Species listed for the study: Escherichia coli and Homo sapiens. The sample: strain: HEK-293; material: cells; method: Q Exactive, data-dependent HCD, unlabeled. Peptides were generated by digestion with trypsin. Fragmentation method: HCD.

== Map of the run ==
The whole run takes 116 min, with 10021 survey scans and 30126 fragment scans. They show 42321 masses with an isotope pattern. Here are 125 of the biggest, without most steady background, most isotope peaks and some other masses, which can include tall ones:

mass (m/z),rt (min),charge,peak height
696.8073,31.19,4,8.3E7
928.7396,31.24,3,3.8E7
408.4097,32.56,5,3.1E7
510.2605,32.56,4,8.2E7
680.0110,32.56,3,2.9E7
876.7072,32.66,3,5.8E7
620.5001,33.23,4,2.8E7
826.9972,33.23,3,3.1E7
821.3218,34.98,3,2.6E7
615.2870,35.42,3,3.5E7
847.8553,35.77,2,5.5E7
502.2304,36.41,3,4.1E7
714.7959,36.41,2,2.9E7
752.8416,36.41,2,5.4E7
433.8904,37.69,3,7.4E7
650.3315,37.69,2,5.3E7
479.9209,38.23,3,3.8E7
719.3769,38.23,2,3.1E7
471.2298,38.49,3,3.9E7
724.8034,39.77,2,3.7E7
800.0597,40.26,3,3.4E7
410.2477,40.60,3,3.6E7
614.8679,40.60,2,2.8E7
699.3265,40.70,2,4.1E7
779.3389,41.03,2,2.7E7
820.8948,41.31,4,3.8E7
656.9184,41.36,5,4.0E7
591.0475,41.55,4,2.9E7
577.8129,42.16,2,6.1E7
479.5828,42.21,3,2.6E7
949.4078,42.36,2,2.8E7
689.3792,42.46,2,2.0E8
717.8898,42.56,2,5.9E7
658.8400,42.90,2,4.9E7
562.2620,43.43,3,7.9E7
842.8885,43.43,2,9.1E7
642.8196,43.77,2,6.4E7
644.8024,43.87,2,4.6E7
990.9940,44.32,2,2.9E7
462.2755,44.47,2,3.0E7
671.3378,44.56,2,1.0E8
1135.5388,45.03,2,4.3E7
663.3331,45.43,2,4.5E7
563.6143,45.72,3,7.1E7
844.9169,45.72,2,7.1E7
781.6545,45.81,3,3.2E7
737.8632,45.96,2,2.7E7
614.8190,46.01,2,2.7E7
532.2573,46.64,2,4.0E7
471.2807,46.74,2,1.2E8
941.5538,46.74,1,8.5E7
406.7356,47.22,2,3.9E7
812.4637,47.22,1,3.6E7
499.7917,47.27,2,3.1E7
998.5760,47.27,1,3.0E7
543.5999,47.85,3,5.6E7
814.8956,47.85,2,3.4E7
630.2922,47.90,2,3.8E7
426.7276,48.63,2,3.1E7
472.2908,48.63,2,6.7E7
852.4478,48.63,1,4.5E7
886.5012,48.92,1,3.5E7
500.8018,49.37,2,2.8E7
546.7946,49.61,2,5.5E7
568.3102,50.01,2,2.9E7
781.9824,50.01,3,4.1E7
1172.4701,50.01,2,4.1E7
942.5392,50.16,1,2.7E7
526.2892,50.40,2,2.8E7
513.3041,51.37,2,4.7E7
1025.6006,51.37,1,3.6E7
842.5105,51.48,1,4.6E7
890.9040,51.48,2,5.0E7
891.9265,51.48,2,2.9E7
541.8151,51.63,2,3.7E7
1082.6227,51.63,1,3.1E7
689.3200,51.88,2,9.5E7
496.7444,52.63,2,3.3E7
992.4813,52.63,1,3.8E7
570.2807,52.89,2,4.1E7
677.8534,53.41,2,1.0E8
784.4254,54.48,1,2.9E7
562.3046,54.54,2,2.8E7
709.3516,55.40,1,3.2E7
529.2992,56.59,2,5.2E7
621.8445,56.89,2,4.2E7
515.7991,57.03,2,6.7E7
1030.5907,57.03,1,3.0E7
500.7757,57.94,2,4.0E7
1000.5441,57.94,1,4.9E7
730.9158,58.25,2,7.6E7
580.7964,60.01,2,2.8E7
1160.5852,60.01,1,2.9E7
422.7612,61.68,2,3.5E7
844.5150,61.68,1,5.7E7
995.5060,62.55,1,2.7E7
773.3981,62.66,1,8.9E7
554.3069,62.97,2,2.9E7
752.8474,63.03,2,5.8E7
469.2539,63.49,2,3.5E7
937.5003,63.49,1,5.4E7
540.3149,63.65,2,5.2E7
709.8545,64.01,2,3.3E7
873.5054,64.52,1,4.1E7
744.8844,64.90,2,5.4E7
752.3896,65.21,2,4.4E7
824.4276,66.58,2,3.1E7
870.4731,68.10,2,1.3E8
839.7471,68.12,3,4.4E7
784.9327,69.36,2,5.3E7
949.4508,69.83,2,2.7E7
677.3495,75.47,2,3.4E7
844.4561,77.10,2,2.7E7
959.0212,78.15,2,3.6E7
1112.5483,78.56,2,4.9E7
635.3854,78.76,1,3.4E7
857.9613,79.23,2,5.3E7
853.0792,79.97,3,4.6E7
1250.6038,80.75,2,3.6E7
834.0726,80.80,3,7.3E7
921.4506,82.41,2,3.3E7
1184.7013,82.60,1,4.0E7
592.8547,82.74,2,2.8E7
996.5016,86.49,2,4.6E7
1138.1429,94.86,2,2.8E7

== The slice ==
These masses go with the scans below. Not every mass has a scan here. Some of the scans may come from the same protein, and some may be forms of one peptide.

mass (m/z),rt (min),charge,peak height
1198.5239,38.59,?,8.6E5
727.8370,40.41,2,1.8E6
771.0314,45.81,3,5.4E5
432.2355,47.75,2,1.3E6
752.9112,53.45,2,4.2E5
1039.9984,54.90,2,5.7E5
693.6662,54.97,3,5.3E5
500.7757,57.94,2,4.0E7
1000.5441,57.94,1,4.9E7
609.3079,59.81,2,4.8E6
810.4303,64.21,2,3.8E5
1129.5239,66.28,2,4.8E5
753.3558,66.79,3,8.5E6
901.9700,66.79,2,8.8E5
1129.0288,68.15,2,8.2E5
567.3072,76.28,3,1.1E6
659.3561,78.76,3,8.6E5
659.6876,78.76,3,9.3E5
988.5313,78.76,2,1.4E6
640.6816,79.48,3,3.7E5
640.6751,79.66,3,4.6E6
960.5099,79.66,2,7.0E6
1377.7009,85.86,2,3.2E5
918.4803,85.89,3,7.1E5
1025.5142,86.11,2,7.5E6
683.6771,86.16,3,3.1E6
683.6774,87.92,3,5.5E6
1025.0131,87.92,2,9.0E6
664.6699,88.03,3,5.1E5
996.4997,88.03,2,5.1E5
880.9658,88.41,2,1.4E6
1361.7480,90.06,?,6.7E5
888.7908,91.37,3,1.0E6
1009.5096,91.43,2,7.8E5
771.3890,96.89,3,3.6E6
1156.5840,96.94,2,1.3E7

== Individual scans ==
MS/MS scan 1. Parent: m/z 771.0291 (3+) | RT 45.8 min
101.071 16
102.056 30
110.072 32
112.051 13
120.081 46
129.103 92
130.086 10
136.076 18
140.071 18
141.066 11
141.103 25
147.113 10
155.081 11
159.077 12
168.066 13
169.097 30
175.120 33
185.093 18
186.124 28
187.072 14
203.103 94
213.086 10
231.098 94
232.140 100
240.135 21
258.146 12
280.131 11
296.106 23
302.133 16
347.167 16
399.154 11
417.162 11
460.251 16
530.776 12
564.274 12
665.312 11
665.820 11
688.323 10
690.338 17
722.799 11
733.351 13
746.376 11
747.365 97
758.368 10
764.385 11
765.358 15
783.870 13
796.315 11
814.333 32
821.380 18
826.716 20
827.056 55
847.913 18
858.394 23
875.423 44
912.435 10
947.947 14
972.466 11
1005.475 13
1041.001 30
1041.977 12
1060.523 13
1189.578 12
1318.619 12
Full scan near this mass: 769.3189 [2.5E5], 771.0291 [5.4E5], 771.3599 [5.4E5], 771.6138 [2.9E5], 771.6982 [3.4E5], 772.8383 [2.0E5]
Ranked matches:
1. TEADAEKTFEEK[Carbamidomethyl]QGTEIDGR (prob. 0.90)
Source protein: Nucleolin (NCL, P19338, Homo sapiens)
Peak assignments: Imm-Q (101.071), Imm-E (102.056), Imm-F (120.081), int. GT-H2O (141.066), int. GT (159.077), y1 (175.120), int. AD (187.072), a2 (203.103), b2-H2O (213.086), b2 (231.098), y2 (232.140), int. EK-H2O (240.135), int. EK (258.146), b3 (302.133), y3 (347.167), b4-H2O (399.154), b4 (417.162), y4 (460.251), y9²⁺ (530.776), y6 (690.338), y12²⁺ (733.351), y7 (747.365), precursor-NH3³⁺ (765.358), y13²⁺ (783.870), y14²⁺ (847.913), y8-NH3 (858.394), y8 (875.423), y15²⁺ (912.435), y16²⁺ (947.947), y17²⁺ (1005.475), y18²⁺ (1041.001), y9 (1060.523), y10 (1189.578), y11 (1318.619)

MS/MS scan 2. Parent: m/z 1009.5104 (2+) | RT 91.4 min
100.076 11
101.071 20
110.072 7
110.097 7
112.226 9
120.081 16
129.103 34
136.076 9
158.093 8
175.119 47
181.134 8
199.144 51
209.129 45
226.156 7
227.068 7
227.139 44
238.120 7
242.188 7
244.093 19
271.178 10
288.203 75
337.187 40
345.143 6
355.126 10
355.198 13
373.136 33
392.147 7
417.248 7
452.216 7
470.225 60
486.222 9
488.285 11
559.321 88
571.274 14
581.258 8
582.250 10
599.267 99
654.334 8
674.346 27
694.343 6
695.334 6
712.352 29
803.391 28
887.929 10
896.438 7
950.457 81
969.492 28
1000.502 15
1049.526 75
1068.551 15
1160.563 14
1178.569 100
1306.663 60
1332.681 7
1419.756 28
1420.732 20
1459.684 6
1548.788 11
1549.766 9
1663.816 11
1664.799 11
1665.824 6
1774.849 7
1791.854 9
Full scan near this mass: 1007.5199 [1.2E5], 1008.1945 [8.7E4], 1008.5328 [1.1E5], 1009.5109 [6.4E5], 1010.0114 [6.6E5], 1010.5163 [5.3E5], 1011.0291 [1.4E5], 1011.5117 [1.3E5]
Ranked matches:
1. [Delta:H(2)C(2)]-VTQDELKEVFEDAAEIR (prob. 0.85)
Source protein: Nucleolin (NCL, P19338, Homo sapiens)
Peak assignments: Imm-Q (101.071), Imm-F (120.081), y1-NH3 (158.093), y1 (175.119), a2 (199.144), b2-H2O (209.129), b2 (227.139), int. LK (242.188), int. QD (244.093), y2-NH3 (271.178), y2 (288.203), b3-H2O (337.187), int. TQD (345.143), int. QDE-H2O (355.126), b3 (355.198), int. QDE (373.136), int. FED (392.147), y3 (417.248), b4-H2O (452.216), b4 (470.225), int. QDEL (486.222), y4 (488.285), y5 (559.321), a5 (571.274), b5-H2O (581.258), b5 (599.267), y6 (674.346), b6-H2O (694.343), b6 (712.352), y7 (803.391), y15-NH3²⁺ (887.929), y15²⁺ (896.438), y8 (950.457), b8 (969.492), precursor-H2O²⁺ (1000.502), y9 (1049.526), b9 (1068.551), y10-H2O (1160.563), y10 (1178.569), y11 (1306.663), y12 (1419.756), b12 (1459.684), y13 (1548.788), y14 (1663.816), y15-NH3 (1774.849)

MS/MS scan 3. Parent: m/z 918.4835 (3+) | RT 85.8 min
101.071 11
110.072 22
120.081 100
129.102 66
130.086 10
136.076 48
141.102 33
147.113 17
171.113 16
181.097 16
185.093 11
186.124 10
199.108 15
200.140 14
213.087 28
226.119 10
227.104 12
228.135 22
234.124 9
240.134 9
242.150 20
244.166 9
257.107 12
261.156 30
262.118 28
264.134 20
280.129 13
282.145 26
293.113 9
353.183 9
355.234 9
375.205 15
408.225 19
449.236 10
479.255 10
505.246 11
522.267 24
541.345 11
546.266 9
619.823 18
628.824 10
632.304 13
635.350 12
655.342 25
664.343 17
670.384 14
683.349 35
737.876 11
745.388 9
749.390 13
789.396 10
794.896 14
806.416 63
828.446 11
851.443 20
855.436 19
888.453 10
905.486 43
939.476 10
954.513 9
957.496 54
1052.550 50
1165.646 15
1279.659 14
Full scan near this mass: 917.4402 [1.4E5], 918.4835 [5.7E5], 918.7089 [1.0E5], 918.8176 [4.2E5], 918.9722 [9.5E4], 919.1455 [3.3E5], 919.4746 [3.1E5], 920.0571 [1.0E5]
Ranked matches:
1. KQK[Carbamidomethyl]VEGTEPTTAFNLFVGNLNFNK (prob. 0.45)
2. [Carbamidomethyl]-KQKVEGTEPTTAFNLFVGNLNFNK (prob. 0.35)
Localization is not certain.
Source protein: Nucleolin (NCL, P19338, Homo sapiens), if the peptide is right
Peak assignments (first sequence): Imm-Q (101.071), b2-H2O²⁺ (120.081), y1-H2O (129.102), y1-NH3 (130.086), y1 (147.113), int. PT-CO (171.113), int. PT-H2O (181.097), int. PT (199.108), int. NL-CO (200.140), int. EP (227.104), int. NL (228.135), int. FN-CO (234.124), b2-NH3 (240.134), y2 (261.156), int. FN (262.118), y6²⁺ (375.205), y3 (408.225), b8²⁺ (479.255), y4-NH3 (505.246), y4 (522.267), b4 (541.345), b11-H2O²⁺ (619.823), b11²⁺ (628.824), int. PTTAFN (632.304), y5 (635.350), b12-H2O²⁺ (655.342), b12²⁺ (664.343), b5 (670.384), b13²⁺ (737.876), y6 (749.390), y7-NH3 (789.396), b14²⁺ (794.896), y7 (806.416), b7 (828.446), b15²⁺ (851.443), y8-NH3 (888.453), y8 (905.486), b8-H2O (939.476), b8 (957.496), y9 (1052.550), y10 (1165.646), y11 (1279.659)

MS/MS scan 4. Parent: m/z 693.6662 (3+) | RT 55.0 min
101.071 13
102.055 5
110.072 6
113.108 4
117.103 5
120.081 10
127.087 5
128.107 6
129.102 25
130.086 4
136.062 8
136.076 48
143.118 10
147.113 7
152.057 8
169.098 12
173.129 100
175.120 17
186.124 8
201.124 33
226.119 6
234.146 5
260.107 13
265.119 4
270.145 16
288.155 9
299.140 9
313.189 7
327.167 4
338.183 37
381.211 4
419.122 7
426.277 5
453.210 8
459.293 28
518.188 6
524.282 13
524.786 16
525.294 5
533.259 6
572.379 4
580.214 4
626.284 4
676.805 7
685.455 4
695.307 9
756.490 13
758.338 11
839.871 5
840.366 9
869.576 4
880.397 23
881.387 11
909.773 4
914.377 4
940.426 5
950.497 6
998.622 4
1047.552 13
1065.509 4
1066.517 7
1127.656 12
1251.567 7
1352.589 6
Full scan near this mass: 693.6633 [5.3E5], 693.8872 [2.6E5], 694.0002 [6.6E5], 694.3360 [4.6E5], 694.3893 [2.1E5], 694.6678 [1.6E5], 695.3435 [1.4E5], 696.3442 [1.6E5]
Ranked matches:
1. SISLYYTGEK[Carbamidomethyl]GQNQDYR (prob. 0.75)
Source protein: Nucleolin (NCL, P19338, Homo sapiens), if the peptide is right
Peak assignments: Imm-Q (101.071), Imm-E (102.055), Imm-Y (136.076), a2 (173.129), y1 (175.120), b2 (201.124), int. YT (265.119), b3-H2O (270.145), b3 (288.155), y2 (338.183), y3 (453.210), y8²⁺ (533.259), y10²⁺ (626.284), y11²⁺ (676.805), y5 (695.307), y12²⁺ (758.338), y13²⁺ (839.871), y13²⁺ M+1 (840.366), y7 (880.397), y8 (1065.509), y10 (1251.567)

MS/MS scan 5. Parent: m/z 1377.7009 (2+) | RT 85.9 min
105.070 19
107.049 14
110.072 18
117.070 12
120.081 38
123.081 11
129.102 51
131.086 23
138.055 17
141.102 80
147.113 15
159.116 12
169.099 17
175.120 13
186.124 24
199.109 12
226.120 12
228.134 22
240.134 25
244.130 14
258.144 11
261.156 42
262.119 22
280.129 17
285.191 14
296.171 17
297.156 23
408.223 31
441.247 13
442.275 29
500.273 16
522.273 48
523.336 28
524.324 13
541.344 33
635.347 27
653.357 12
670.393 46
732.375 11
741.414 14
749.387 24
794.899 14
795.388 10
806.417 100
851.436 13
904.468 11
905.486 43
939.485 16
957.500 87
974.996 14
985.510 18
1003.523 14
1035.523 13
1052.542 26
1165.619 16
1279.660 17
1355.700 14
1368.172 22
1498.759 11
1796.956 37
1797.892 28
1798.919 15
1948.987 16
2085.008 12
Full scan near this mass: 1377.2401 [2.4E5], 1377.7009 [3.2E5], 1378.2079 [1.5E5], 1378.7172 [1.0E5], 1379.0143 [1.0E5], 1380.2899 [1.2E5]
Ranked matches: no peptide assigned

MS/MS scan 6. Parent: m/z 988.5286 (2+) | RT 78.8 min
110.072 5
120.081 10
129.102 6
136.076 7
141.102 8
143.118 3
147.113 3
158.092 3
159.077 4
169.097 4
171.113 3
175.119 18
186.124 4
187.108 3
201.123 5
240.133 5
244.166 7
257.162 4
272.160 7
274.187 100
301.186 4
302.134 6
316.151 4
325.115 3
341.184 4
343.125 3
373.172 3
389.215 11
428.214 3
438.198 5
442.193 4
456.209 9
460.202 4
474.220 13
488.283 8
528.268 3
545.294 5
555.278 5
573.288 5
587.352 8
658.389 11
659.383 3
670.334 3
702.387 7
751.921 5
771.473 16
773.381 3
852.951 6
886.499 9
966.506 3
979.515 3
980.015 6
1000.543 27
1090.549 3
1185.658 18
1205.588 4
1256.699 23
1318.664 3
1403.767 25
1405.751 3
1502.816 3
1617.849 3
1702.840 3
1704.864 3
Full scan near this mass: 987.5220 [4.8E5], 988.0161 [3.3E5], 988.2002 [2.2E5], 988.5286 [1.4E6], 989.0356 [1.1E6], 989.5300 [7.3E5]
Ranked matches:
1. TGISDVFAK[Carbamidomethyl]NDLAVVDVR (prob. 0.90)
Source protein: Nucleolin (NCL, P19338, Homo sapiens)
Peak assignments: Imm-F (120.081), int. GI-CO (143.118), y1-NH3 (158.092), b2 (159.077), int. GI (171.113), y1 (175.119), int. IS (201.123), a3 (244.166), y2-NH3 (257.162), b3 (272.160), y2 (274.187), int. SDV (302.134), int. ISD (316.151), b4-H2O (341.184), int. GISD (373.172), y3 (389.215), b5-H2O (456.209), b5 (474.220), y4 (488.283), a6 (545.294), b6-H2O (555.278), b6 (573.288), y5 (587.352), y6 (658.389), y12²⁺ (702.387), y13²⁺ (751.921), y7 (771.473), b8-H2O (773.381), y15²⁺ (852.951), y8 (886.499), precursor-H2O²⁺ (979.515), precursor-NH3²⁺ (980.015), y9 (1000.543), b10 (1090.549), y10 (1185.658), b11 (1205.588), y11 (1256.699), b12 (1318.664), y12 (1403.767), y14 (1617.849)

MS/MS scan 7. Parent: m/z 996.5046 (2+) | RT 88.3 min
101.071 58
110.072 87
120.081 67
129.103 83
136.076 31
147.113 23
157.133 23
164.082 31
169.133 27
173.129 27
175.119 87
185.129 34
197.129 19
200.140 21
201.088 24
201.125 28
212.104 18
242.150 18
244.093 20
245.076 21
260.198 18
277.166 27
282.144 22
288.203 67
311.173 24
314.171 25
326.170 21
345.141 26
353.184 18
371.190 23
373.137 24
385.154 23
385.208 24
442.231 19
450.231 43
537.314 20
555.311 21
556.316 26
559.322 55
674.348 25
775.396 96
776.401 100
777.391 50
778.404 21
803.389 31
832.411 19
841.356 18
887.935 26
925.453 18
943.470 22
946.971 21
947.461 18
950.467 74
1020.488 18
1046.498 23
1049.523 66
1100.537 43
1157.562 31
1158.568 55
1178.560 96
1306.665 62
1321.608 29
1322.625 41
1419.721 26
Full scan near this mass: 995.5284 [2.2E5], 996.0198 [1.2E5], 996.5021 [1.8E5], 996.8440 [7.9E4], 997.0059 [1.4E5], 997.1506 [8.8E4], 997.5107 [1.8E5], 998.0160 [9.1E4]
Compared with scan 2, this peptide measures about 26.01 Da lighter. The peaks in common include that scan's y2, y5, y6, y7, y8, y9, y10 and y11. Moved by the same mass: scan 2's b2 to 201.125, b8 to 943.470.
Ranked matches:
1. VTQDELKEVFEDAAEIR (prob. 0.99)
Source protein: Nucleolin (NCL, P19338, Homo sapiens)
Peak assignments: Imm-Q (101.071), Imm-F (120.081), a2 (173.129), y1 (175.119), b2 (201.125), y2 (288.203), b3-H2O (311.173), int. AEI (314.171), int. TQD (345.141), int. QDE (373.137), int. AAEI (385.208), y5 (559.322), y6 (674.348), y7 (803.389), y14²⁺ (832.411), y15-NH3²⁺ (887.935), b8-H2O (925.453), b8 (943.470), y16²⁺ (946.971), y8 (950.467), y9 (1049.523), y10 (1178.560), y11 (1306.665), y12 (1419.721)

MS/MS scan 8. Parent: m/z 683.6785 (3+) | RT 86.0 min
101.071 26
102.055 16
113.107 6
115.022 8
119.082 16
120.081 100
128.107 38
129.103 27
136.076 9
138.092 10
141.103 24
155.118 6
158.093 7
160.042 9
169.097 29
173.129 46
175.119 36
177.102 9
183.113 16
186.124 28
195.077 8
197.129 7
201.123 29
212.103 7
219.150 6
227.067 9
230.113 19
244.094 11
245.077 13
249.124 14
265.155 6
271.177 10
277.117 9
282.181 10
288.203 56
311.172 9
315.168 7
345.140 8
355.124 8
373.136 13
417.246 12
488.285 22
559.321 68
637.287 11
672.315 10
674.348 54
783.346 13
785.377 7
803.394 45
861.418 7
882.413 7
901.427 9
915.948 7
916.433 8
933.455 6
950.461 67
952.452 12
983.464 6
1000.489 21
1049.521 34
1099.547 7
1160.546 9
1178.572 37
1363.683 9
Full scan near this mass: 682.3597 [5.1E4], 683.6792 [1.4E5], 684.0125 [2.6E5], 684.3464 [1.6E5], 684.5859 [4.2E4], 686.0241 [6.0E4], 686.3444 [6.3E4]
Compared with scan 7, the neutral mass is about 57.02 Da heavier. Recurring here: that scan's y1, y2, y5, y6, y7, y8, y9 and y10. Shifted by that mass: that scan's b8 to 1000.489, y11 to 1363.683.
Ranked matches:
1. VTQDELK[Carbamidomethyl]EVFEDAAEIR (prob. 0.80)
2. VTQDE[Carbamidomethyl]LKEVFEDAAEIR (prob. 0.05)
Localization is not certain.
Source protein: Nucleolin (NCL, P19338, Homo sapiens)
Peak assignments (first sequence): Imm-Q (101.071), Imm-E (102.055), Imm-F (120.081), y1-NH3 (158.093), a2 (173.129), y1 (175.119), b2-H2O (183.113), b2 (201.123), int. TQ-H2O (212.103), int. DE-H2O (227.067), int. TQ (230.113), int. QD (244.094), int. DE (245.077), int. FE-CO (249.124), y2-NH3 (271.177), int. FE (277.117), y2 (288.203), b3-H2O (311.172), int. K[Carbamidomethyl]E (315.168), int. TQD (345.140), int. QDE-H2O (355.124), int. QDE (373.136), y3 (417.246), y4 (488.285), y5 (559.321), y6 (674.348), y7-H2O (785.377), y7 (803.394), y15-H2O²⁺ (915.948), y15-NH3²⁺ (916.433), y8 (950.461), b8-NH3 (983.464), b8 (1000.489), y9 (1049.521), b9 (1099.547), y10-H2O (1160.546), y10 (1178.572), y11 (1363.683)

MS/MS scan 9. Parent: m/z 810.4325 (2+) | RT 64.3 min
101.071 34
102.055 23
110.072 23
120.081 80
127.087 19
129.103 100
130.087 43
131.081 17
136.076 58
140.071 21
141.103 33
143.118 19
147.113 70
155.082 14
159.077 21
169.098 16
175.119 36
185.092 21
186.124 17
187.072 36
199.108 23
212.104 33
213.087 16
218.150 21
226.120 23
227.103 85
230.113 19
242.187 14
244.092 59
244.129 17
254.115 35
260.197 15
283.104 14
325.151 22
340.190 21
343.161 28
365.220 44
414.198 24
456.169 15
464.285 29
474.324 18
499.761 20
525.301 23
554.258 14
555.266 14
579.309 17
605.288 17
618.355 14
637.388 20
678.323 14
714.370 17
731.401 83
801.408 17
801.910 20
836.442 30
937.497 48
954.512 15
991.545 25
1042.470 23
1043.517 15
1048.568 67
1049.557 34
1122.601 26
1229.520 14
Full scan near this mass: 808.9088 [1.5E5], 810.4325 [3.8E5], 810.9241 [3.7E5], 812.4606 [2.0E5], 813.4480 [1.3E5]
Ranked matches:
1. SAPELK[Carbamidomethyl]TGISDVFAK (prob. 0.75)
Source protein: Nucleolin (NCL, P19338, Homo sapiens), if the peptide is right
Peak assignments: Imm-E (102.055), Imm-F (120.081), y1-H2O (129.103), y1-NH3 (130.087), a2 (131.081), y1 (147.113), b2 (159.077), y2 (218.150), y3 (365.220), y4 (464.285), int. PELK[Carbamidomethyl] (525.301), y5 (579.309), y11²⁺ (618.355), y13²⁺ (731.401), precursor-NH3²⁺ (801.910), y8 (836.442), y9 (937.497), b9 (954.512), y10 (1122.601)

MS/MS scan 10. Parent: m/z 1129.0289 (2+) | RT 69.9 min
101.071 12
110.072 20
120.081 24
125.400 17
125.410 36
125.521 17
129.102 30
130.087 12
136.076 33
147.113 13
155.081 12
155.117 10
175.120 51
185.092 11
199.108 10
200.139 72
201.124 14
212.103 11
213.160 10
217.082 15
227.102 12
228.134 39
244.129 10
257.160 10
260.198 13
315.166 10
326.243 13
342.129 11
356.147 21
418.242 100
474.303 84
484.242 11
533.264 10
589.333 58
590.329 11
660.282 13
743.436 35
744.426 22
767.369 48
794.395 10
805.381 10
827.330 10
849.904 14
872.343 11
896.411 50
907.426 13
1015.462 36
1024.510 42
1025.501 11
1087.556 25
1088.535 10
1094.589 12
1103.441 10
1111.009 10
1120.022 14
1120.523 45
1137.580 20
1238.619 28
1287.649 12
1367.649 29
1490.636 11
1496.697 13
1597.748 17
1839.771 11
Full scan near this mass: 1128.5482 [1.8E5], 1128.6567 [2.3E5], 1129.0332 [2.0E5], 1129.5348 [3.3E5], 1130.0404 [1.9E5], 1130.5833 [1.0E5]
Ranked matches:
1. [Carbamidomethyl]-GLSEDTTEETLKESFDGSVR (prob. 0.70)
Source protein: Nucleolin (NCL, P19338, Homo sapiens), if the peptide is right
Peak assignments: Imm-F (120.081), y1 (175.120), a2 (200.139), int. LS (201.124), int. SE (217.082), b2 (228.134), int. GSV (244.129), y2-NH3 (257.160), b3 (315.166), y4 (418.242), y5 (533.264), b6 (660.282), y7 (767.369), y15²⁺ (849.904), y8 (896.411), y16²⁺ (907.426), y18²⁺ (1015.462), y9 (1024.510), precursor-H2O²⁺ (1120.022), precursor-NH3²⁺ (1120.523), y10 (1137.580), y11 (1238.619), y13 (1496.697), y14 (1597.748)

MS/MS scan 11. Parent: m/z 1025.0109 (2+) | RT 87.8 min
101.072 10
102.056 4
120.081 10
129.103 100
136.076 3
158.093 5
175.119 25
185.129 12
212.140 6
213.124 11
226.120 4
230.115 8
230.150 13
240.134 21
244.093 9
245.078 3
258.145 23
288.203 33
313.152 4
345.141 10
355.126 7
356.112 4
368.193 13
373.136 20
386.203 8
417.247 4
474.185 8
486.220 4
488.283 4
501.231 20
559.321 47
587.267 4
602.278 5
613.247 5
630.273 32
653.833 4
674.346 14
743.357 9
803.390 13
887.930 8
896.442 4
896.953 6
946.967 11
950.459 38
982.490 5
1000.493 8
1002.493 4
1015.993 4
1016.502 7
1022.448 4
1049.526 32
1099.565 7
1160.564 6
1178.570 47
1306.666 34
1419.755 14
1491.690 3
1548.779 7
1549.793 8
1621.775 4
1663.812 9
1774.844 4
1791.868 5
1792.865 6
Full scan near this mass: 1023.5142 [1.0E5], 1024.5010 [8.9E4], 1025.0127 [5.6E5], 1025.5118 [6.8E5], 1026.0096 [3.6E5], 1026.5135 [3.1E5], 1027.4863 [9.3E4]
Relative to scan 7, the neutral mass is about 57.01 Da heavier. Shared peaks include scan 7's y5, y6, y7, y8, y9, y10, y11 and y16²⁺. Shifted by that mass: that scan's b2 to 258.145, b8 to 1000.493.
Ranked matches:
1. [Carbamidomethyl]-VTQDELKEVFEDAAEIR (prob. 0.85)
Source protein: Nucleolin (NCL, P19338, Homo sapiens)
Peak assignments: Imm-Q (101.072), Imm-E (102.056), Imm-F (120.081), a1 (129.103), y1-NH3 (158.093), y1 (175.119), int. TQ (230.115), a2 (230.150), b2-H2O (240.134), int. QD (244.093), int. DE (245.078), b2 (258.145), y2 (288.203), int. TQD (345.141), int. QDE-H2O (355.126), b3-H2O (368.193), int. QDE (373.136), b3 (386.203), y3 (417.247), int. TQDE (474.185), int. QDEL (486.220), y4 (488.283), b4 (501.231), y5 (559.321), a5 (602.278), b5-NH3 (613.247), b5 (630.273), y11²⁺ (653.833), y6 (674.346), b6 (743.357), y7 (803.390), y15-NH3²⁺ (887.930), y15²⁺ (896.442), y16²⁺ (946.967), y8 (950.459), b8-H2O (982.490), b8 (1000.493), precursor-NH3²⁺ (1016.502), y9 (1049.526), b9 (1099.565), y10-H2O (1160.564), y10 (1178.570), y11 (1306.666), y12 (1419.755), y13 (1548.779), y13 M+1 (1549.793), y14 (1663.812), y15-NH3 (1774.844), y15 (1791.868), y15 M+1 (1792.865)

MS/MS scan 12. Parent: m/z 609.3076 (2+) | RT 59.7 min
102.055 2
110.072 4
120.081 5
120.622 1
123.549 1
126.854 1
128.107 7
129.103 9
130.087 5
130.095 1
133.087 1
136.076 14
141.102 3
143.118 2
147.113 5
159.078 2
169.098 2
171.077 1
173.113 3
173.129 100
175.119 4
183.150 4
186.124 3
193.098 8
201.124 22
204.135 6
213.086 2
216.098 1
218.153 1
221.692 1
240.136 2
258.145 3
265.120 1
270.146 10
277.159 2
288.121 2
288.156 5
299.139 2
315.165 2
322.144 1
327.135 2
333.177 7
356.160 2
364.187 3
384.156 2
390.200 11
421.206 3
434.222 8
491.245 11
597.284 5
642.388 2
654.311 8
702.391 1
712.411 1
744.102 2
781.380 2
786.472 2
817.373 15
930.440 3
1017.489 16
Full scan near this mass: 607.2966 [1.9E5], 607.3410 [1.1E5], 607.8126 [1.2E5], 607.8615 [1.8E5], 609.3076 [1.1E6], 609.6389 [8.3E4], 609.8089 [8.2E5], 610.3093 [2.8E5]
Ranked matches:
1. SISLYYTGE[Carbamidomethyl]K (prob. 0.75)
Source protein: Nucleolin (NCL, P19338, Homo sapiens), if the peptide is right
Peak assignments: y1-H2O (129.103), y1-NH3 (130.087), Imm-Y (136.076), y1 (147.113), int. TG (159.078), a2 (173.129), b2 (201.124), int. YT (265.120), b3-H2O (270.146), b3 (288.156), int. YY-CO (299.139), y2-H2O (315.165), int. YY (327.135), y2 (333.177), int. SLY (364.187), y3 (390.200), y4 (491.245), y5 (654.311), y6 (817.373), y8 (1017.489)

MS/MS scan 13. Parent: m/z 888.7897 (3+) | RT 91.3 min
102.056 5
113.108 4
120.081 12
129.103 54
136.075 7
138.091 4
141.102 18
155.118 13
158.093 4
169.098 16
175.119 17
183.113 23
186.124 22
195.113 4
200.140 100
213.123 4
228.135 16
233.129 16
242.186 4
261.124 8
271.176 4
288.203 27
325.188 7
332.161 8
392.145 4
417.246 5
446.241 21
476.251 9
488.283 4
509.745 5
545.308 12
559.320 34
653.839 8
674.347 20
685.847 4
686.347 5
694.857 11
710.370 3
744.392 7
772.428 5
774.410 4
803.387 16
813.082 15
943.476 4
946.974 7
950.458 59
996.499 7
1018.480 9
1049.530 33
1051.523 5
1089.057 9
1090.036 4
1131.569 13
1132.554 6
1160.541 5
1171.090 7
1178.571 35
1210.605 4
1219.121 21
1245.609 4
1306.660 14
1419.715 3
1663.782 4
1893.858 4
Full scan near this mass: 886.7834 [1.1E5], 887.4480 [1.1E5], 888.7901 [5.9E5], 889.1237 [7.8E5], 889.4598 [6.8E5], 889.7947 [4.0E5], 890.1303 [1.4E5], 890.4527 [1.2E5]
Relative to scan 11, this peptide measures about 615.34 Da heavier. Shared peaks include that scan's y6, y7, y8, y9, y10, y11, y11²⁺ and y16²⁺. Shifted by that mass: that scan's b5 to 1245.609 (b10 here).
Ranked matches:
1. NLPYK[Carbamidomethyl]VTQDELKEVFEDAAEIR (prob. 0.75)
Source protein: Nucleolin (NCL, P19338, Homo sapiens), if the peptide is right
Peak assignments: Imm-E (102.056), Imm-F (120.081), Imm-Y (136.075), y1-NH3 (158.093), y1 (175.119), a2 (200.140), b2 (228.135), int. PY-CO (233.129), int. LK (242.186), int. PY (261.124), y2-NH3 (271.176), y2 (288.203), b3 (325.188), int. FED (392.145), y3 (417.246), int. PYK[Carbamidomethyl] (446.241), y4 (488.283), int. PYK[Carbamidomethyl]V (545.308), y5 (559.320), y11²⁺ (653.839), y6 (674.347), y12²⁺ (710.370), b6 (772.428), int. PYK[Carbamidomethyl]VTQ (774.410), y7 (803.387), y20³⁺ (813.082), y16²⁺ (946.974), y8 (950.458), y17²⁺ (996.499), y9 (1049.530), y10 (1178.571), y20-NH3²⁺ (1210.605), y20²⁺ (1219.121), b10 (1245.609), y11 (1306.660)

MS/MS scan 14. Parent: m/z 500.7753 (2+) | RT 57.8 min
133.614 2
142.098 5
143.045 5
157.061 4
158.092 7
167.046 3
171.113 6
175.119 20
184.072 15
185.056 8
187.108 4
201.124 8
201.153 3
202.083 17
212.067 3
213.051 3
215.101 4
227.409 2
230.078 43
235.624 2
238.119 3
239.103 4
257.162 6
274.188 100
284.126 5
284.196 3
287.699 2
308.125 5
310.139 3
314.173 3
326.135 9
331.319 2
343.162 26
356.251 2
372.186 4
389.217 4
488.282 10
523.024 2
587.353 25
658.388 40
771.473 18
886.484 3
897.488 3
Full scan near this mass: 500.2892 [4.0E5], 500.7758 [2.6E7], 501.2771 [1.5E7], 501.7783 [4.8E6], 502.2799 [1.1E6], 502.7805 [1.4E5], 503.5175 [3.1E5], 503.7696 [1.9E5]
Against scan 6, this peptide measures about 975.51 Da lighter. Shared peaks include scan 6's y1, y2, y3, y4, y5, y6 and y7. Moved by the same mass: scan 6's b11 to 230.078 (b2 here), b12 to 343.162 (b3 here).
Ranked matches:
1. NDLAVVDVR (prob. 0.99)
Source protein: Nucleolin (NCL, P19338, Homo sapiens)
Peak assignments: y1-NH3 (158.092), int. AV (171.113), y1 (175.119), int. VD-CO (187.108), a2 (202.083), b2-H2O (212.067), b2-NH3 (213.051), int. VD (215.101), b2 (230.078), y2-NH3 (257.162), y2 (274.188), int. LAV (284.196), int. VVD (314.173), b3-NH3 (326.135), b3 (343.162), y3-NH3 (372.186), y3 (389.217), y4 (488.282), y5 (587.353), y6 (658.388), y7 (771.473)

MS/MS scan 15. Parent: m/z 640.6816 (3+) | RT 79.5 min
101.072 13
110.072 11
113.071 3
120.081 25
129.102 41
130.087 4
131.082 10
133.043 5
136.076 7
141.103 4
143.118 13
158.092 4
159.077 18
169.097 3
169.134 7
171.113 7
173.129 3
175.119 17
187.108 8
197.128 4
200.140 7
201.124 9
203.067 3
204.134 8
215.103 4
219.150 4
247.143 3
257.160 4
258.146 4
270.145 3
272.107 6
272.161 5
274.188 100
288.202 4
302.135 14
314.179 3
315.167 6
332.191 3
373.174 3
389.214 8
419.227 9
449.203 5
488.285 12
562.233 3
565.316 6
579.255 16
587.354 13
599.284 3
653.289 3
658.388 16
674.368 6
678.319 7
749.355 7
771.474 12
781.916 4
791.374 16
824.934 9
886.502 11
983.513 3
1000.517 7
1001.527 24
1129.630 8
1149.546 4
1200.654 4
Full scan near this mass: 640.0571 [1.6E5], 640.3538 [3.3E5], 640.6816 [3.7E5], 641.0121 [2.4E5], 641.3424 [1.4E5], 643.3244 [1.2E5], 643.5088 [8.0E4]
Relative to scan 6, this peptide measures about 56.02 Da lighter. Shared peaks include scan 6's y1, y2, y3, y4, y5, y6, y7 and y8. Moved by the same mass, divided by the ion's charge: that scan's b11 to 1149.546, y10 to 1129.630, y11 to 1200.654, y12²⁺ to 674.368, y15²⁺ to 824.934.
Ranked matches:
1. TGISDVFAKN[Deamidated]DLAVVDVR (prob. 0.99)
Source protein: Nucleolin (NCL, P19338, Homo sapiens)
Peak assignments: Imm-F (120.081), a2 (131.082), int. GI-CO (143.118), y1-NH3 (158.092), b2 (159.077), int. GI (171.113), int. IS-CO (173.129), y1 (175.119), int. DV-CO (187.108), int. AK (200.140), int. IS (201.124), int. SD (203.067), int. DV (215.103), int. VF-CO (219.150), int. VF (247.143), y2-NH3 (257.160), int. GIS (258.146), b3 (272.161), y2 (274.188), int. SDV (302.135), int. AKN[Deamidated] (315.167), int. GISD (373.174), y3 (389.214), int. SDVF (449.203), y4 (488.285), y10²⁺ (565.316), y5 (587.354), y6 (658.388), y12²⁺ (674.368), y7 (771.474), y15²⁺ (824.934), y8 (886.502), y9-H2O (983.513), y9 (1001.527), y10 (1129.630), b11 (1149.546), y11 (1200.654)

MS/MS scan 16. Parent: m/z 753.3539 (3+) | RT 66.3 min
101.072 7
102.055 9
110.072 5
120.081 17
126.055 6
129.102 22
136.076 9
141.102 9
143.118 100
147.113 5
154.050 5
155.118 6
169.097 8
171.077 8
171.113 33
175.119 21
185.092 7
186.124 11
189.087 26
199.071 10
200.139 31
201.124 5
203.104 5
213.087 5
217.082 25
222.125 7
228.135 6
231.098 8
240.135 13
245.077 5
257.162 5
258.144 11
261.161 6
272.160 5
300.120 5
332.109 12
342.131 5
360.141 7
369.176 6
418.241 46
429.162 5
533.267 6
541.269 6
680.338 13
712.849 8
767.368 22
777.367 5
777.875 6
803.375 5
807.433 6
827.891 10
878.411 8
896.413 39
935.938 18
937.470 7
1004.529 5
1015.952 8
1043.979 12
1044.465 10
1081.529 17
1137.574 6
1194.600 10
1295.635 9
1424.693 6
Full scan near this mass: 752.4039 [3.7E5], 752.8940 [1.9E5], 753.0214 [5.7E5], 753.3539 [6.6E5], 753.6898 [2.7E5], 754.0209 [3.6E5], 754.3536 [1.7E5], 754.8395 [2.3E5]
Ranked matches:
1. GLSEDTTEETLK[Carboxymethyl]ESFDGSVR (prob. 0.35)
Source protein: Nucleolin (NCL, P19338, Homo sapiens), if the peptide is right
Peak assignments: Imm-E (102.055), Imm-F (120.081), a2 (143.118), b2 (171.113), y1 (175.119), int. TT-H2O (185.092), int. SE-CO (189.087), int. SE-H2O (199.071), int. LS (201.124), int. TT (203.104), int. TE-H2O (213.087), int. SE (217.082), int. TE (231.098), b3-H2O (240.135), int. ED (245.077), y2-NH3 (257.162), b3 (258.144), int. SED (332.109), int. TEE-H2O (342.131), int. TEE (360.141), b4-H2O (369.176), y4 (418.241), y5 (533.267), y6 (680.338), y7 (767.368), y13²⁺ (777.875), y8 (896.413), y18²⁺ (1044.465)

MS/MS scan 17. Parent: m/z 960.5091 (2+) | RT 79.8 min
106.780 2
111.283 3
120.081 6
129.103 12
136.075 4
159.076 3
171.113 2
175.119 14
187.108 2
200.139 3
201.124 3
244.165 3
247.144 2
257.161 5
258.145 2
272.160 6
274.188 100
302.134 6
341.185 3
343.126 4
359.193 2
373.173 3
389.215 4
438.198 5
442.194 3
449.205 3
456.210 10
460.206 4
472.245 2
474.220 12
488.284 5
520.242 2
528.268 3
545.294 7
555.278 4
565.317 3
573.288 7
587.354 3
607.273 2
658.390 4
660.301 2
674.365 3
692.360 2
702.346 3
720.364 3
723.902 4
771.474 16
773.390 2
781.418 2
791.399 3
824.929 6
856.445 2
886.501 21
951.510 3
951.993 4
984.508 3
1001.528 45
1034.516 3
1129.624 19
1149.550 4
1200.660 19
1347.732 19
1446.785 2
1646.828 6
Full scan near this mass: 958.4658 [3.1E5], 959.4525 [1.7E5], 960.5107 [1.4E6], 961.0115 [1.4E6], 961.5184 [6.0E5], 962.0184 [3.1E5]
Same neutral mass as scan 15, at another charge and at about the same time. Recurring here: scan 15's y7, y8, y9, y10, y10²⁺, y11, y12²⁺ and y15²⁺.
Ranked matches:
1. TGISDVFAKN[Deamidated]DLAVVDVR (prob. 0.99)
Source protein: Nucleolin (NCL, P19338, Homo sapiens)
Peak assignments: Imm-F (120.081), b2 (159.076), int. GI (171.113), y1 (175.119), int. AK (200.139), int. IS (201.124), a3 (244.165), int. VF (247.144), y2-NH3 (257.161), int. GIS (258.145), b3 (272.160), y2 (274.188), int. SDV (302.134), b4-H2O (341.185), b4 (359.193), int. GISD (373.173), y3 (389.215), int. SDVF (449.205), b5-H2O (456.210), int. KN[Deamidated]DL (472.245), b5 (474.220), y4 (488.284), a6 (545.294), b6-H2O (555.278), y10²⁺ (565.317), b6 (573.288), y5 (587.354), y6 (658.390), y12²⁺ (674.365), a7 (692.360), b7-H2O (702.346), b7 (720.364), y13²⁺ (723.902), y7 (771.474), b8-H2O (773.390), y14²⁺ (781.418), b8 (791.399), y15²⁺ (824.929), y8 (886.501), precursor-H2O²⁺ (951.510), precursor-NH3²⁺ (951.993), y9-NH3 (984.508), y9 (1001.528), b10 (1034.516), y10 (1129.624), b11 (1149.550), y11 (1200.660), y12 (1347.732), y13 (1446.785), b16 (1646.828)

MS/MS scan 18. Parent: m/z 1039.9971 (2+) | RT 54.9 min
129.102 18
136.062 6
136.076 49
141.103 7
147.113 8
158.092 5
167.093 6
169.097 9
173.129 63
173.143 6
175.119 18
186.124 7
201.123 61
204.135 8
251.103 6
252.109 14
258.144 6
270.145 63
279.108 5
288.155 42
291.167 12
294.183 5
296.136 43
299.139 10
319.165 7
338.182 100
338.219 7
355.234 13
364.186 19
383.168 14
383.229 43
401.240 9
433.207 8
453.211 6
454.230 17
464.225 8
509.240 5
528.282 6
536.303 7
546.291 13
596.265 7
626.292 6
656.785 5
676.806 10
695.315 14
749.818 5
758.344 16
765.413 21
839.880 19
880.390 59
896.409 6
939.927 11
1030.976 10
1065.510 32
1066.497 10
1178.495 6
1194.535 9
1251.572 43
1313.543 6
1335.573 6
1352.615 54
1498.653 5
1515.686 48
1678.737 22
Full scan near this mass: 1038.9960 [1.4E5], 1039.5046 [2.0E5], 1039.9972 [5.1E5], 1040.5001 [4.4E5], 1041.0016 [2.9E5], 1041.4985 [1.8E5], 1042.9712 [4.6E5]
Ranked matches:
1. SISLYYTGEK[Carbamidomethyl]GQNQDYR (prob. 0.75)
Source protein: Nucleolin (NCL, P19338, Homo sapiens), if the peptide is right
Peak assignments: Imm-Y (136.076), y1-NH3 (158.092), a2 (173.129), y1 (175.119), b2 (201.123), b3-H2O (270.145), b3 (288.155), y2 (338.182), int. SLY (364.186), b4-H2O (383.229), b4 (401.240), y3 (453.211), b5-H2O (546.291), y10²⁺ (626.292), y11²⁺ (676.806), y5 (695.315), y12-NH3²⁺ (749.818), y12²⁺ (758.344), y13²⁺ (839.880), y7 (880.390), y14²⁺ (896.409), y15²⁺ (939.927), precursor-H2O²⁺ (1030.976), y8 (1065.510), y9 (1194.535), y10 (1251.572), y11-NH3 (1335.573), y11 (1352.615), y12-NH3 (1498.653), y12 (1515.686), y13 (1678.737)

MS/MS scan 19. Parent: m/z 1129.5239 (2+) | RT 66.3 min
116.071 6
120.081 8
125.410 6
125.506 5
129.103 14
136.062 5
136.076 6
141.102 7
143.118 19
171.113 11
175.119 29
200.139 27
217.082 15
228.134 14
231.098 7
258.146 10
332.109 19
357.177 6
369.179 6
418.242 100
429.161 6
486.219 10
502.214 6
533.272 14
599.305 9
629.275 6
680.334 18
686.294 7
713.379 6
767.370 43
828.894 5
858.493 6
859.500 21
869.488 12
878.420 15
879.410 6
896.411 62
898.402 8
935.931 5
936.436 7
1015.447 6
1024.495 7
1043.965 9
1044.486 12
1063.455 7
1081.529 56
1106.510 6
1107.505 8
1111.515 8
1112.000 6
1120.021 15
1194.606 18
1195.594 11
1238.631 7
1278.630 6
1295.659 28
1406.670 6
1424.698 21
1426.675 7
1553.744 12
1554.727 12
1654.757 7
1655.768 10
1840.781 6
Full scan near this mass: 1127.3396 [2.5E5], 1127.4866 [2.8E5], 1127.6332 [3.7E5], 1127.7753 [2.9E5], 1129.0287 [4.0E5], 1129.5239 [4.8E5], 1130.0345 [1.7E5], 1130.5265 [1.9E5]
Ranked matches:
1. GLSEDTTEETLK[Carboxymethyl]ESFDGSVR (prob. 0.60)
Source protein: Nucleolin (NCL, P19338, Homo sapiens), if the peptide is right
Peak assignments: Imm-F (120.081), a2 (143.118), b2 (171.113), y1 (175.119), int. SE (217.082), int. TE (231.098), b3 (258.146), int. SED (332.109), b4-H2O (369.179), y4 (418.242), b5 (502.214), y5 (533.272), y6 (680.334), b7-H2O (686.294), y7 (767.370), y8 (896.411), y16²⁺ (936.436), b10 (1063.455), y10 (1195.594), y11-H2O (1278.630), y13 (1554.727), y14 (1655.768), b16 (1840.781)

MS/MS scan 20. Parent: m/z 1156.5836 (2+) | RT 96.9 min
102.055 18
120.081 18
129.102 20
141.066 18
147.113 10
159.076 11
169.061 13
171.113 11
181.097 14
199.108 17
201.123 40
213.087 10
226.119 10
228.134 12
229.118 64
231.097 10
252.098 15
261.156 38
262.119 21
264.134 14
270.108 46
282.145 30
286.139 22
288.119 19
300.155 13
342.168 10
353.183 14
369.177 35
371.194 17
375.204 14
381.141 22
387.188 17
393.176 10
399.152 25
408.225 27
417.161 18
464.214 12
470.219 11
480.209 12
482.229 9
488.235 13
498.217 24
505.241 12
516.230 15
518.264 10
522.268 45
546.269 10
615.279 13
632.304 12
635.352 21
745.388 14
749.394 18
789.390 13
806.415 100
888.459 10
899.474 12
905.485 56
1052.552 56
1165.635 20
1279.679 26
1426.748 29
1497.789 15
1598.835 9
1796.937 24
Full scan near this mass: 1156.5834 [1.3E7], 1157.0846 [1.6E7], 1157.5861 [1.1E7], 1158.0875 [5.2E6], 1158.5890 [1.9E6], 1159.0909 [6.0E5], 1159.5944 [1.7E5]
Ranked matches:
1. VEGTEPTTAFNLFVGNLNFNK (prob. 0.99)
Source protein: Nucleolin (NCL, P19338, Homo sapiens)
Peak assignments: Imm-E (102.055), Imm-F (120.081), y1-H2O (129.102), int. GT-H2O (141.066), y1 (147.113), int. GT (159.076), int. PT-CO (171.113), int. PT-H2O (181.097), int. PT (199.108), a2 (201.123), int. TE-H2O (213.087), int. NL (228.134), b2 (229.118), int. TE (231.097), y2 (261.156), int. FN (262.119), int. EGT-H2O (270.108), int. PTT-H2O (282.145), b3 (286.139), int. EGT (288.119), int. PTT (300.155), b4-H2O (369.177), int. PTTA (371.194), int. FNL (375.204), b4 (387.188), y3 (408.225), int. EGTE (417.161), a5 (488.235), b5-H2O (498.217), y4-NH3 (505.241), b5 (516.230), int. PTTAF (518.264), y4 (522.268), int. PTTAFN (632.304), y5 (635.352), y6 (749.394), y7-NH3 (789.390), y7 (806.415), y8-NH3 (888.459), y8 (905.485), y9 (1052.552), y10 (1165.635), y11 (1279.679), y12 (1426.748), y13 (1497.789), y14 (1598.835), y16 (1796.937)

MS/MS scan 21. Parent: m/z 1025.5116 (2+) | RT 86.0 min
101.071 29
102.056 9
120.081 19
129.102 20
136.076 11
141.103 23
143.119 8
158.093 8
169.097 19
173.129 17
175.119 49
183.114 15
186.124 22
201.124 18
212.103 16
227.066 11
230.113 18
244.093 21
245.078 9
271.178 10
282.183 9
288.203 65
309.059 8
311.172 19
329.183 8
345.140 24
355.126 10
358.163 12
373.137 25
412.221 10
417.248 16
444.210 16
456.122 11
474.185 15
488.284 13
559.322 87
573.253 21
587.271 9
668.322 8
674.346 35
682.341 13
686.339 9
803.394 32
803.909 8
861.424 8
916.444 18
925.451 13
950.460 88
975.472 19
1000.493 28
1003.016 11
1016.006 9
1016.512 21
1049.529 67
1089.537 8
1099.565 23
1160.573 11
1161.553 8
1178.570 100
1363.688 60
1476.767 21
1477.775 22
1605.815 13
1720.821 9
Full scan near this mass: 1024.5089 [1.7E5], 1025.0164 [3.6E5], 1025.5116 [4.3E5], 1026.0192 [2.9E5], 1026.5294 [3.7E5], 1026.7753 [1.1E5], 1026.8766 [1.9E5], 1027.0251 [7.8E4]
Against scan 11, this peptide measures about 1.00 Da heavier. The peaks in common include that scan's y3, y4, y5, y6, y7, y8, y9 and y10.
Ranked matches:
1. VTQDELK[Carboxymethyl]EVFEDAAEIR (prob. 0.75)
Source protein: Nucleolin (NCL, P19338, Homo sapiens), if the peptide is right
Peak assignments: Imm-Q (101.071), Imm-E (102.056), Imm-F (120.081), y1-NH3 (158.093), a2 (173.129), y1 (175.119), b2-H2O (183.114), b2 (201.124), int. TQ-H2O (212.103), int. DE-H2O (227.066), int. TQ (230.113), int. QD (244.093), int. DE (245.078), y2-NH3 (271.178), y2 (288.203), b3-H2O (311.172), b3 (329.183), int. TQD (345.140), int. QDE-H2O (355.126), int. DEL (358.163), int. QDE (373.137), y3 (417.248), b4 (444.210), int. TQDE (474.185), y4 (488.284), y5 (559.322), b5 (573.253), b6-H2O (668.322), y6 (674.346), b6 (686.339), y7 (803.394), y13²⁺ (803.909), y14²⁺ (861.424), y15-H2O²⁺ (916.444), y15²⁺ (925.451), y8 (950.460), precursor-H2O²⁺ (1016.512), y9 (1049.529), y10-H2O (1160.573), y10-NH3 (1161.553), y10 (1178.570), y12 (1477.775)

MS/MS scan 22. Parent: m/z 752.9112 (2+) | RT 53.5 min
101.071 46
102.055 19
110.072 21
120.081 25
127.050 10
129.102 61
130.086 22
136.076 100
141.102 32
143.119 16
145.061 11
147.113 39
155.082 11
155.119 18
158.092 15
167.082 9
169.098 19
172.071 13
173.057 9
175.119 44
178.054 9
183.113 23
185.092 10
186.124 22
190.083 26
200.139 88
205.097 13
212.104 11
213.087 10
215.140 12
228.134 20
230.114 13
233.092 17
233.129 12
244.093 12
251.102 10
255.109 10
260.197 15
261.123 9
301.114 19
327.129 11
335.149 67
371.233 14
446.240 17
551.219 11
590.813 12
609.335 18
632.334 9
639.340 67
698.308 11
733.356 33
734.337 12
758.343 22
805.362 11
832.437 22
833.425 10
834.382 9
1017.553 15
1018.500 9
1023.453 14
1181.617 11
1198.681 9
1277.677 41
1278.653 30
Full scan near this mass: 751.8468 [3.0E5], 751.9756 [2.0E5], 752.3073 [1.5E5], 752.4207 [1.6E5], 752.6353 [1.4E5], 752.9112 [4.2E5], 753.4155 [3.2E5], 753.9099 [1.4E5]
Ranked matches:
1. NLPYK[Carbamidomethyl]VTQDELK (prob. 0.90)
Source protein: Nucleolin (NCL, P19338, Homo sapiens)
Peak assignments: Imm-Q (101.071), Imm-E (102.055), y1-H2O (129.102), y1-NH3 (130.086), Imm-Y (136.076), y1 (147.113), a2 (200.139), b2 (228.134), y2 (260.197), y3-H2O (371.233), int. PYK[Carbamidomethyl] (446.240), y9²⁺ (590.813), y10²⁺ (639.340), y7 (832.437), y8 (1017.553), y10 (1277.677)

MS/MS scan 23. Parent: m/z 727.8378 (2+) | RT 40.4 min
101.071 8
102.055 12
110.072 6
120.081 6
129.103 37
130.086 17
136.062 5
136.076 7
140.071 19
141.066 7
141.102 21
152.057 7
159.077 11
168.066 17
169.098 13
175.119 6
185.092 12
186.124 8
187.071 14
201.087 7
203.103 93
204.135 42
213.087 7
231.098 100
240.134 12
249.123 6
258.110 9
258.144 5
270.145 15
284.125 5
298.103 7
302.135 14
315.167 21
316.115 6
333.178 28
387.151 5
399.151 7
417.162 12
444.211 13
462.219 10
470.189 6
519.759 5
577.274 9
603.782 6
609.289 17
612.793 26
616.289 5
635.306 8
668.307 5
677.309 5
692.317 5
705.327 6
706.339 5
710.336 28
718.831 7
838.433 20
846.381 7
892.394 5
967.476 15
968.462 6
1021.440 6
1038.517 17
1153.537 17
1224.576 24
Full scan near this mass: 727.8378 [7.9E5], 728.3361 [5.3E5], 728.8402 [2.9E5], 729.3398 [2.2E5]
Relative to scan 1, this peptide measures about 856.40 Da lighter. Shared peaks include scan 1's b2, b3 and b4. Moved by the same mass, divided by the ion's charge: that scan's y10 to 333.178 (y2 here), y11 to 462.219 (y3 here), y17²⁺ to 577.274 (y9²⁺ here), y18²⁺ to 612.793 (y10²⁺ here).
Ranked matches:
1. TEADAEKTFEE[Carbamidomethyl]K (prob. 0.50)
2. TEADAEKTFEEK[Carbamidomethyl] (prob. 0.25)
Localization is not certain.
Source protein: Nucleolin (NCL, P19338, Homo sapiens), if the peptide is right
Peak assignments (first sequence): Imm-E (102.055), Imm-F (120.081), y1-H2O (129.103), y1-NH3 (130.086), int. AD-CO (159.077), int. AD (187.071), int. EA (201.087), a2 (203.103), b2-H2O (213.087), b2 (231.098), int. EK-H2O (240.134), int. TF (249.123), int. ADA (258.110), int. EK (258.144), b3-H2O (284.125), int. EE[Carbamidomethyl]-H2O (298.103), b3 (302.135), y2-H2O (315.167), int. EE[Carbamidomethyl] (316.115), y2 (333.178), int. EADA (387.151), b4-H2O (399.151), b4 (417.162), y3-H2O (444.211), y3 (462.219), b5-H2O (470.189), y8²⁺ (519.759), y9²⁺ (577.274), y10-H2O²⁺ (603.782), y4 (609.289), y10²⁺ (612.793), y11-H2O²⁺ (668.307), y11²⁺ (677.309), y5 (710.336), precursor-H2O²⁺ (718.831), y6 (838.433), b8 (846.381), y7 (967.476), y8 (1038.517), y9 (1153.537), y10 (1224.576)

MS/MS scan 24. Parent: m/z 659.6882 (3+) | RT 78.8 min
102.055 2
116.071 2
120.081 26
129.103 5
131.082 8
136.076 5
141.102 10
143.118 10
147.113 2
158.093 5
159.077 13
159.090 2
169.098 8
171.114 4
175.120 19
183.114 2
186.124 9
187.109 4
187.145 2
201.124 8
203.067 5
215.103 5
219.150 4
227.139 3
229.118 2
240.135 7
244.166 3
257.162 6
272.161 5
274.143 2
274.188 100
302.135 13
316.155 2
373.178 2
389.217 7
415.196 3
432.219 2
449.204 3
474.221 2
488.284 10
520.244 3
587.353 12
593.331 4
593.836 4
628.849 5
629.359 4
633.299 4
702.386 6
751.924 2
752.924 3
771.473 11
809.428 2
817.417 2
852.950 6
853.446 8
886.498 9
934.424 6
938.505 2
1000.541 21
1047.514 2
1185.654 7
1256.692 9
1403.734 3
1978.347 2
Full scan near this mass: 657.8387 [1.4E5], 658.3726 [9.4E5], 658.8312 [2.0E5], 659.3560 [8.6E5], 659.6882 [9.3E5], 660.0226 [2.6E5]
Relative to scan 6, the neutral mass is about 1.00 Da heavier. Shared peaks include scan 6's y1, y2, y3, y4, y5, y7, y8 and y9. Shifted by that mass, divided by the ion's charge: that scan's y15²⁺ to 853.446.
Ranked matches:
1. TGISDVFAK[Carboxymethyl]NDLAVVDVR (prob. 0.75)
Source protein: Nucleolin (NCL, P19338, Homo sapiens), if the peptide is right
Peak assignments: Imm-F (120.081), a2 (131.082), int. GI-CO (143.118), y1-NH3 (158.093), b2 (159.077), int. GI (171.114), y1 (175.120), int. IS-H2O (183.114), int. DV-CO (187.109), int. IS (201.124), int. SD (203.067), int. DV (215.103), int. DL (229.118), a3 (244.166), y2-NH3 (257.162), b3 (272.161), y2 (274.188), int. SDV (302.135), y3 (389.217), int. SDVF (449.204), b5 (474.221), y4 (488.284), y5 (587.353), y10²⁺ (593.836), y7 (771.473), y15²⁺ (853.446), y8 (886.498), y17²⁺ (938.505), y9 (1000.541)

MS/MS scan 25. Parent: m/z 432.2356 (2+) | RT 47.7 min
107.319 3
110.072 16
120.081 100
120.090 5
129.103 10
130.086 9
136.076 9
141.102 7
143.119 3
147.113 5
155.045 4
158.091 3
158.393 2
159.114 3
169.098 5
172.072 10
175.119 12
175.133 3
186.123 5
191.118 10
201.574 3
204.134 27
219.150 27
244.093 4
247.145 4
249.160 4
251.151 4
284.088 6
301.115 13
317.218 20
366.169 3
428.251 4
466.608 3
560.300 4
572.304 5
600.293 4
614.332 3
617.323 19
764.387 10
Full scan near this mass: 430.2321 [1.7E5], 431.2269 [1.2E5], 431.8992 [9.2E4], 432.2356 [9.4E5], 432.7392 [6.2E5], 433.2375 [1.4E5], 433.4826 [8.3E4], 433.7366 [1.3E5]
Ranked matches:
1. VFGNEIK[Carbamidomethyl] (prob. 0.45)
2. VFGNE[Carbamidomethyl]IK (prob. 0.10)
Localization is not certain.
Source protein: Nucleolin (NCL, P19338, Homo sapiens), if the peptide is right
Peak assignments (first sequence): Imm-F (120.081), int. GN (172.072), y1-H2O (186.123), y1 (204.134), a2 (219.150), int. NE (244.093), b2 (247.145), int. GNE (301.115), y2 (317.218), y3-H2O (428.251), y4 (560.300), y5-NH3 (600.293), y5 (617.323), y6 (764.387)

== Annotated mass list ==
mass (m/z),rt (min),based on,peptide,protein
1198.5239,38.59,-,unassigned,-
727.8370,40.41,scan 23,TEADAEKTFEE[Carbamidomethyl]K (uncertain),"NCL, if the peptide is right"
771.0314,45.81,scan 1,TEADAEKTFEEK[Carbamidomethyl]QGTEIDGR,NCL
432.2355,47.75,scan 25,VFGNEIK[Carbamidomethyl] (only a guess),"NCL, if the peptide is right"
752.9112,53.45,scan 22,NLPYK[Carbamidomethyl]VTQDELK,NCL
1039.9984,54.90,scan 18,SISLYYTGEK[Carbamidomethyl]GQNQDYR (uncertain),"NCL, if the peptide is right"
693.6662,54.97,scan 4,SISLYYTGEK[Carbamidomethyl]GQNQDYR (uncertain),"NCL, if the peptide is right"
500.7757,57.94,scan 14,NDLAVVDVR,NCL
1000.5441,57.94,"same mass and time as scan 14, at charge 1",NDLAVVDVR,NCL
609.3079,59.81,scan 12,SISLYYTGE[Carbamidomethyl]K (uncertain),"NCL, if the peptide is right"
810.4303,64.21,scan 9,SAPELK[Carbamidomethyl]TGISDVFAK (uncertain),"NCL, if the peptide is right"
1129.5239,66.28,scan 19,GLSEDTTEETLK[Carboxymethyl]ESFDGSVR (uncertain),"NCL, if the peptide is right"
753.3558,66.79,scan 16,GLSEDTTEETLK[Carboxymethyl]ESFDGSVR (only a guess),"NCL, if the peptide is right"
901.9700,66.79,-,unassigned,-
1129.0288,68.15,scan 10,[Carbamidomethyl]-GLSEDTTEETLKESFDGSVR (uncertain),"NCL, if the peptide is right"
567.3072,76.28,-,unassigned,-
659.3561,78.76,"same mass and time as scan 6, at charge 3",TGISDVFAK[Carbamidomethyl]NDLAVVDVR,NCL
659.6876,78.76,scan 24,TGISDVFAK[Carboxymethyl]NDLAVVDVR (uncertain),"NCL, if the peptide is right"
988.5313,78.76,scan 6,TGISDVFAK[Carbamidomethyl]NDLAVVDVR,NCL
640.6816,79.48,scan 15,TGISDVFAKN[Deamidated]DLAVVDVR,NCL
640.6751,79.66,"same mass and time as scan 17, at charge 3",TGISDVFAKN[Deamidated]DLAVVDVR,NCL
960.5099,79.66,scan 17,TGISDVFAKN[Deamidated]DLAVVDVR,NCL
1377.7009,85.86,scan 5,unassigned,-
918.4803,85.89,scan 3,KQK[Carbamidomethyl]VEGTEPTTAFNLFVGNLNFNK (only a guess),"NCL, if the peptide is right"
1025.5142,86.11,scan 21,VTQDELK[Carboxymethyl]EVFEDAAEIR (uncertain),"NCL, if the peptide is right"
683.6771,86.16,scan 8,VTQDELK[Carbamidomethyl]EVFEDAAEIR (site uncertain),NCL
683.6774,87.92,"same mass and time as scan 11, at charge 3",[Carbamidomethyl]-VTQDELKEVFEDAAEIR,NCL
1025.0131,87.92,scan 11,[Carbamidomethyl]-VTQDELKEVFEDAAEIR,NCL
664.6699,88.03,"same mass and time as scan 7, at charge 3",VTQDELKEVFEDAAEIR,NCL
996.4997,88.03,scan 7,VTQDELKEVFEDAAEIR,NCL
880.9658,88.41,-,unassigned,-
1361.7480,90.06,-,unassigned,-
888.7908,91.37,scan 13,NLPYK[Carbamidomethyl]VTQDELKEVFEDAAEIR (uncertain),"NCL, if the peptide is right"
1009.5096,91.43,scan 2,[Delta:H(2)C(2)]-VTQDELKEVFEDAAEIR,NCL
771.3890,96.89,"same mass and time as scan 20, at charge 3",VEGTEPTTAFNLFVGNLNFNK,NCL
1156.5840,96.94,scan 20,VEGTEPTTAFNLFVGNLNFNK,NCL

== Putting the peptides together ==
- Scans 1, 2, 6, 7, 8, 11, 14, 15, 17, 20 and 22: 6 peptides of Nucleolin (NCL, P19338, Homo sapiens). These scans cover residues 298-318, 325-342, 399-420 and 438-457 of its 710 residues. Scans 3, 4, 9, 10, 12, 13, 16, 18, 19, 21, 23, 24 and 25 may belong here too.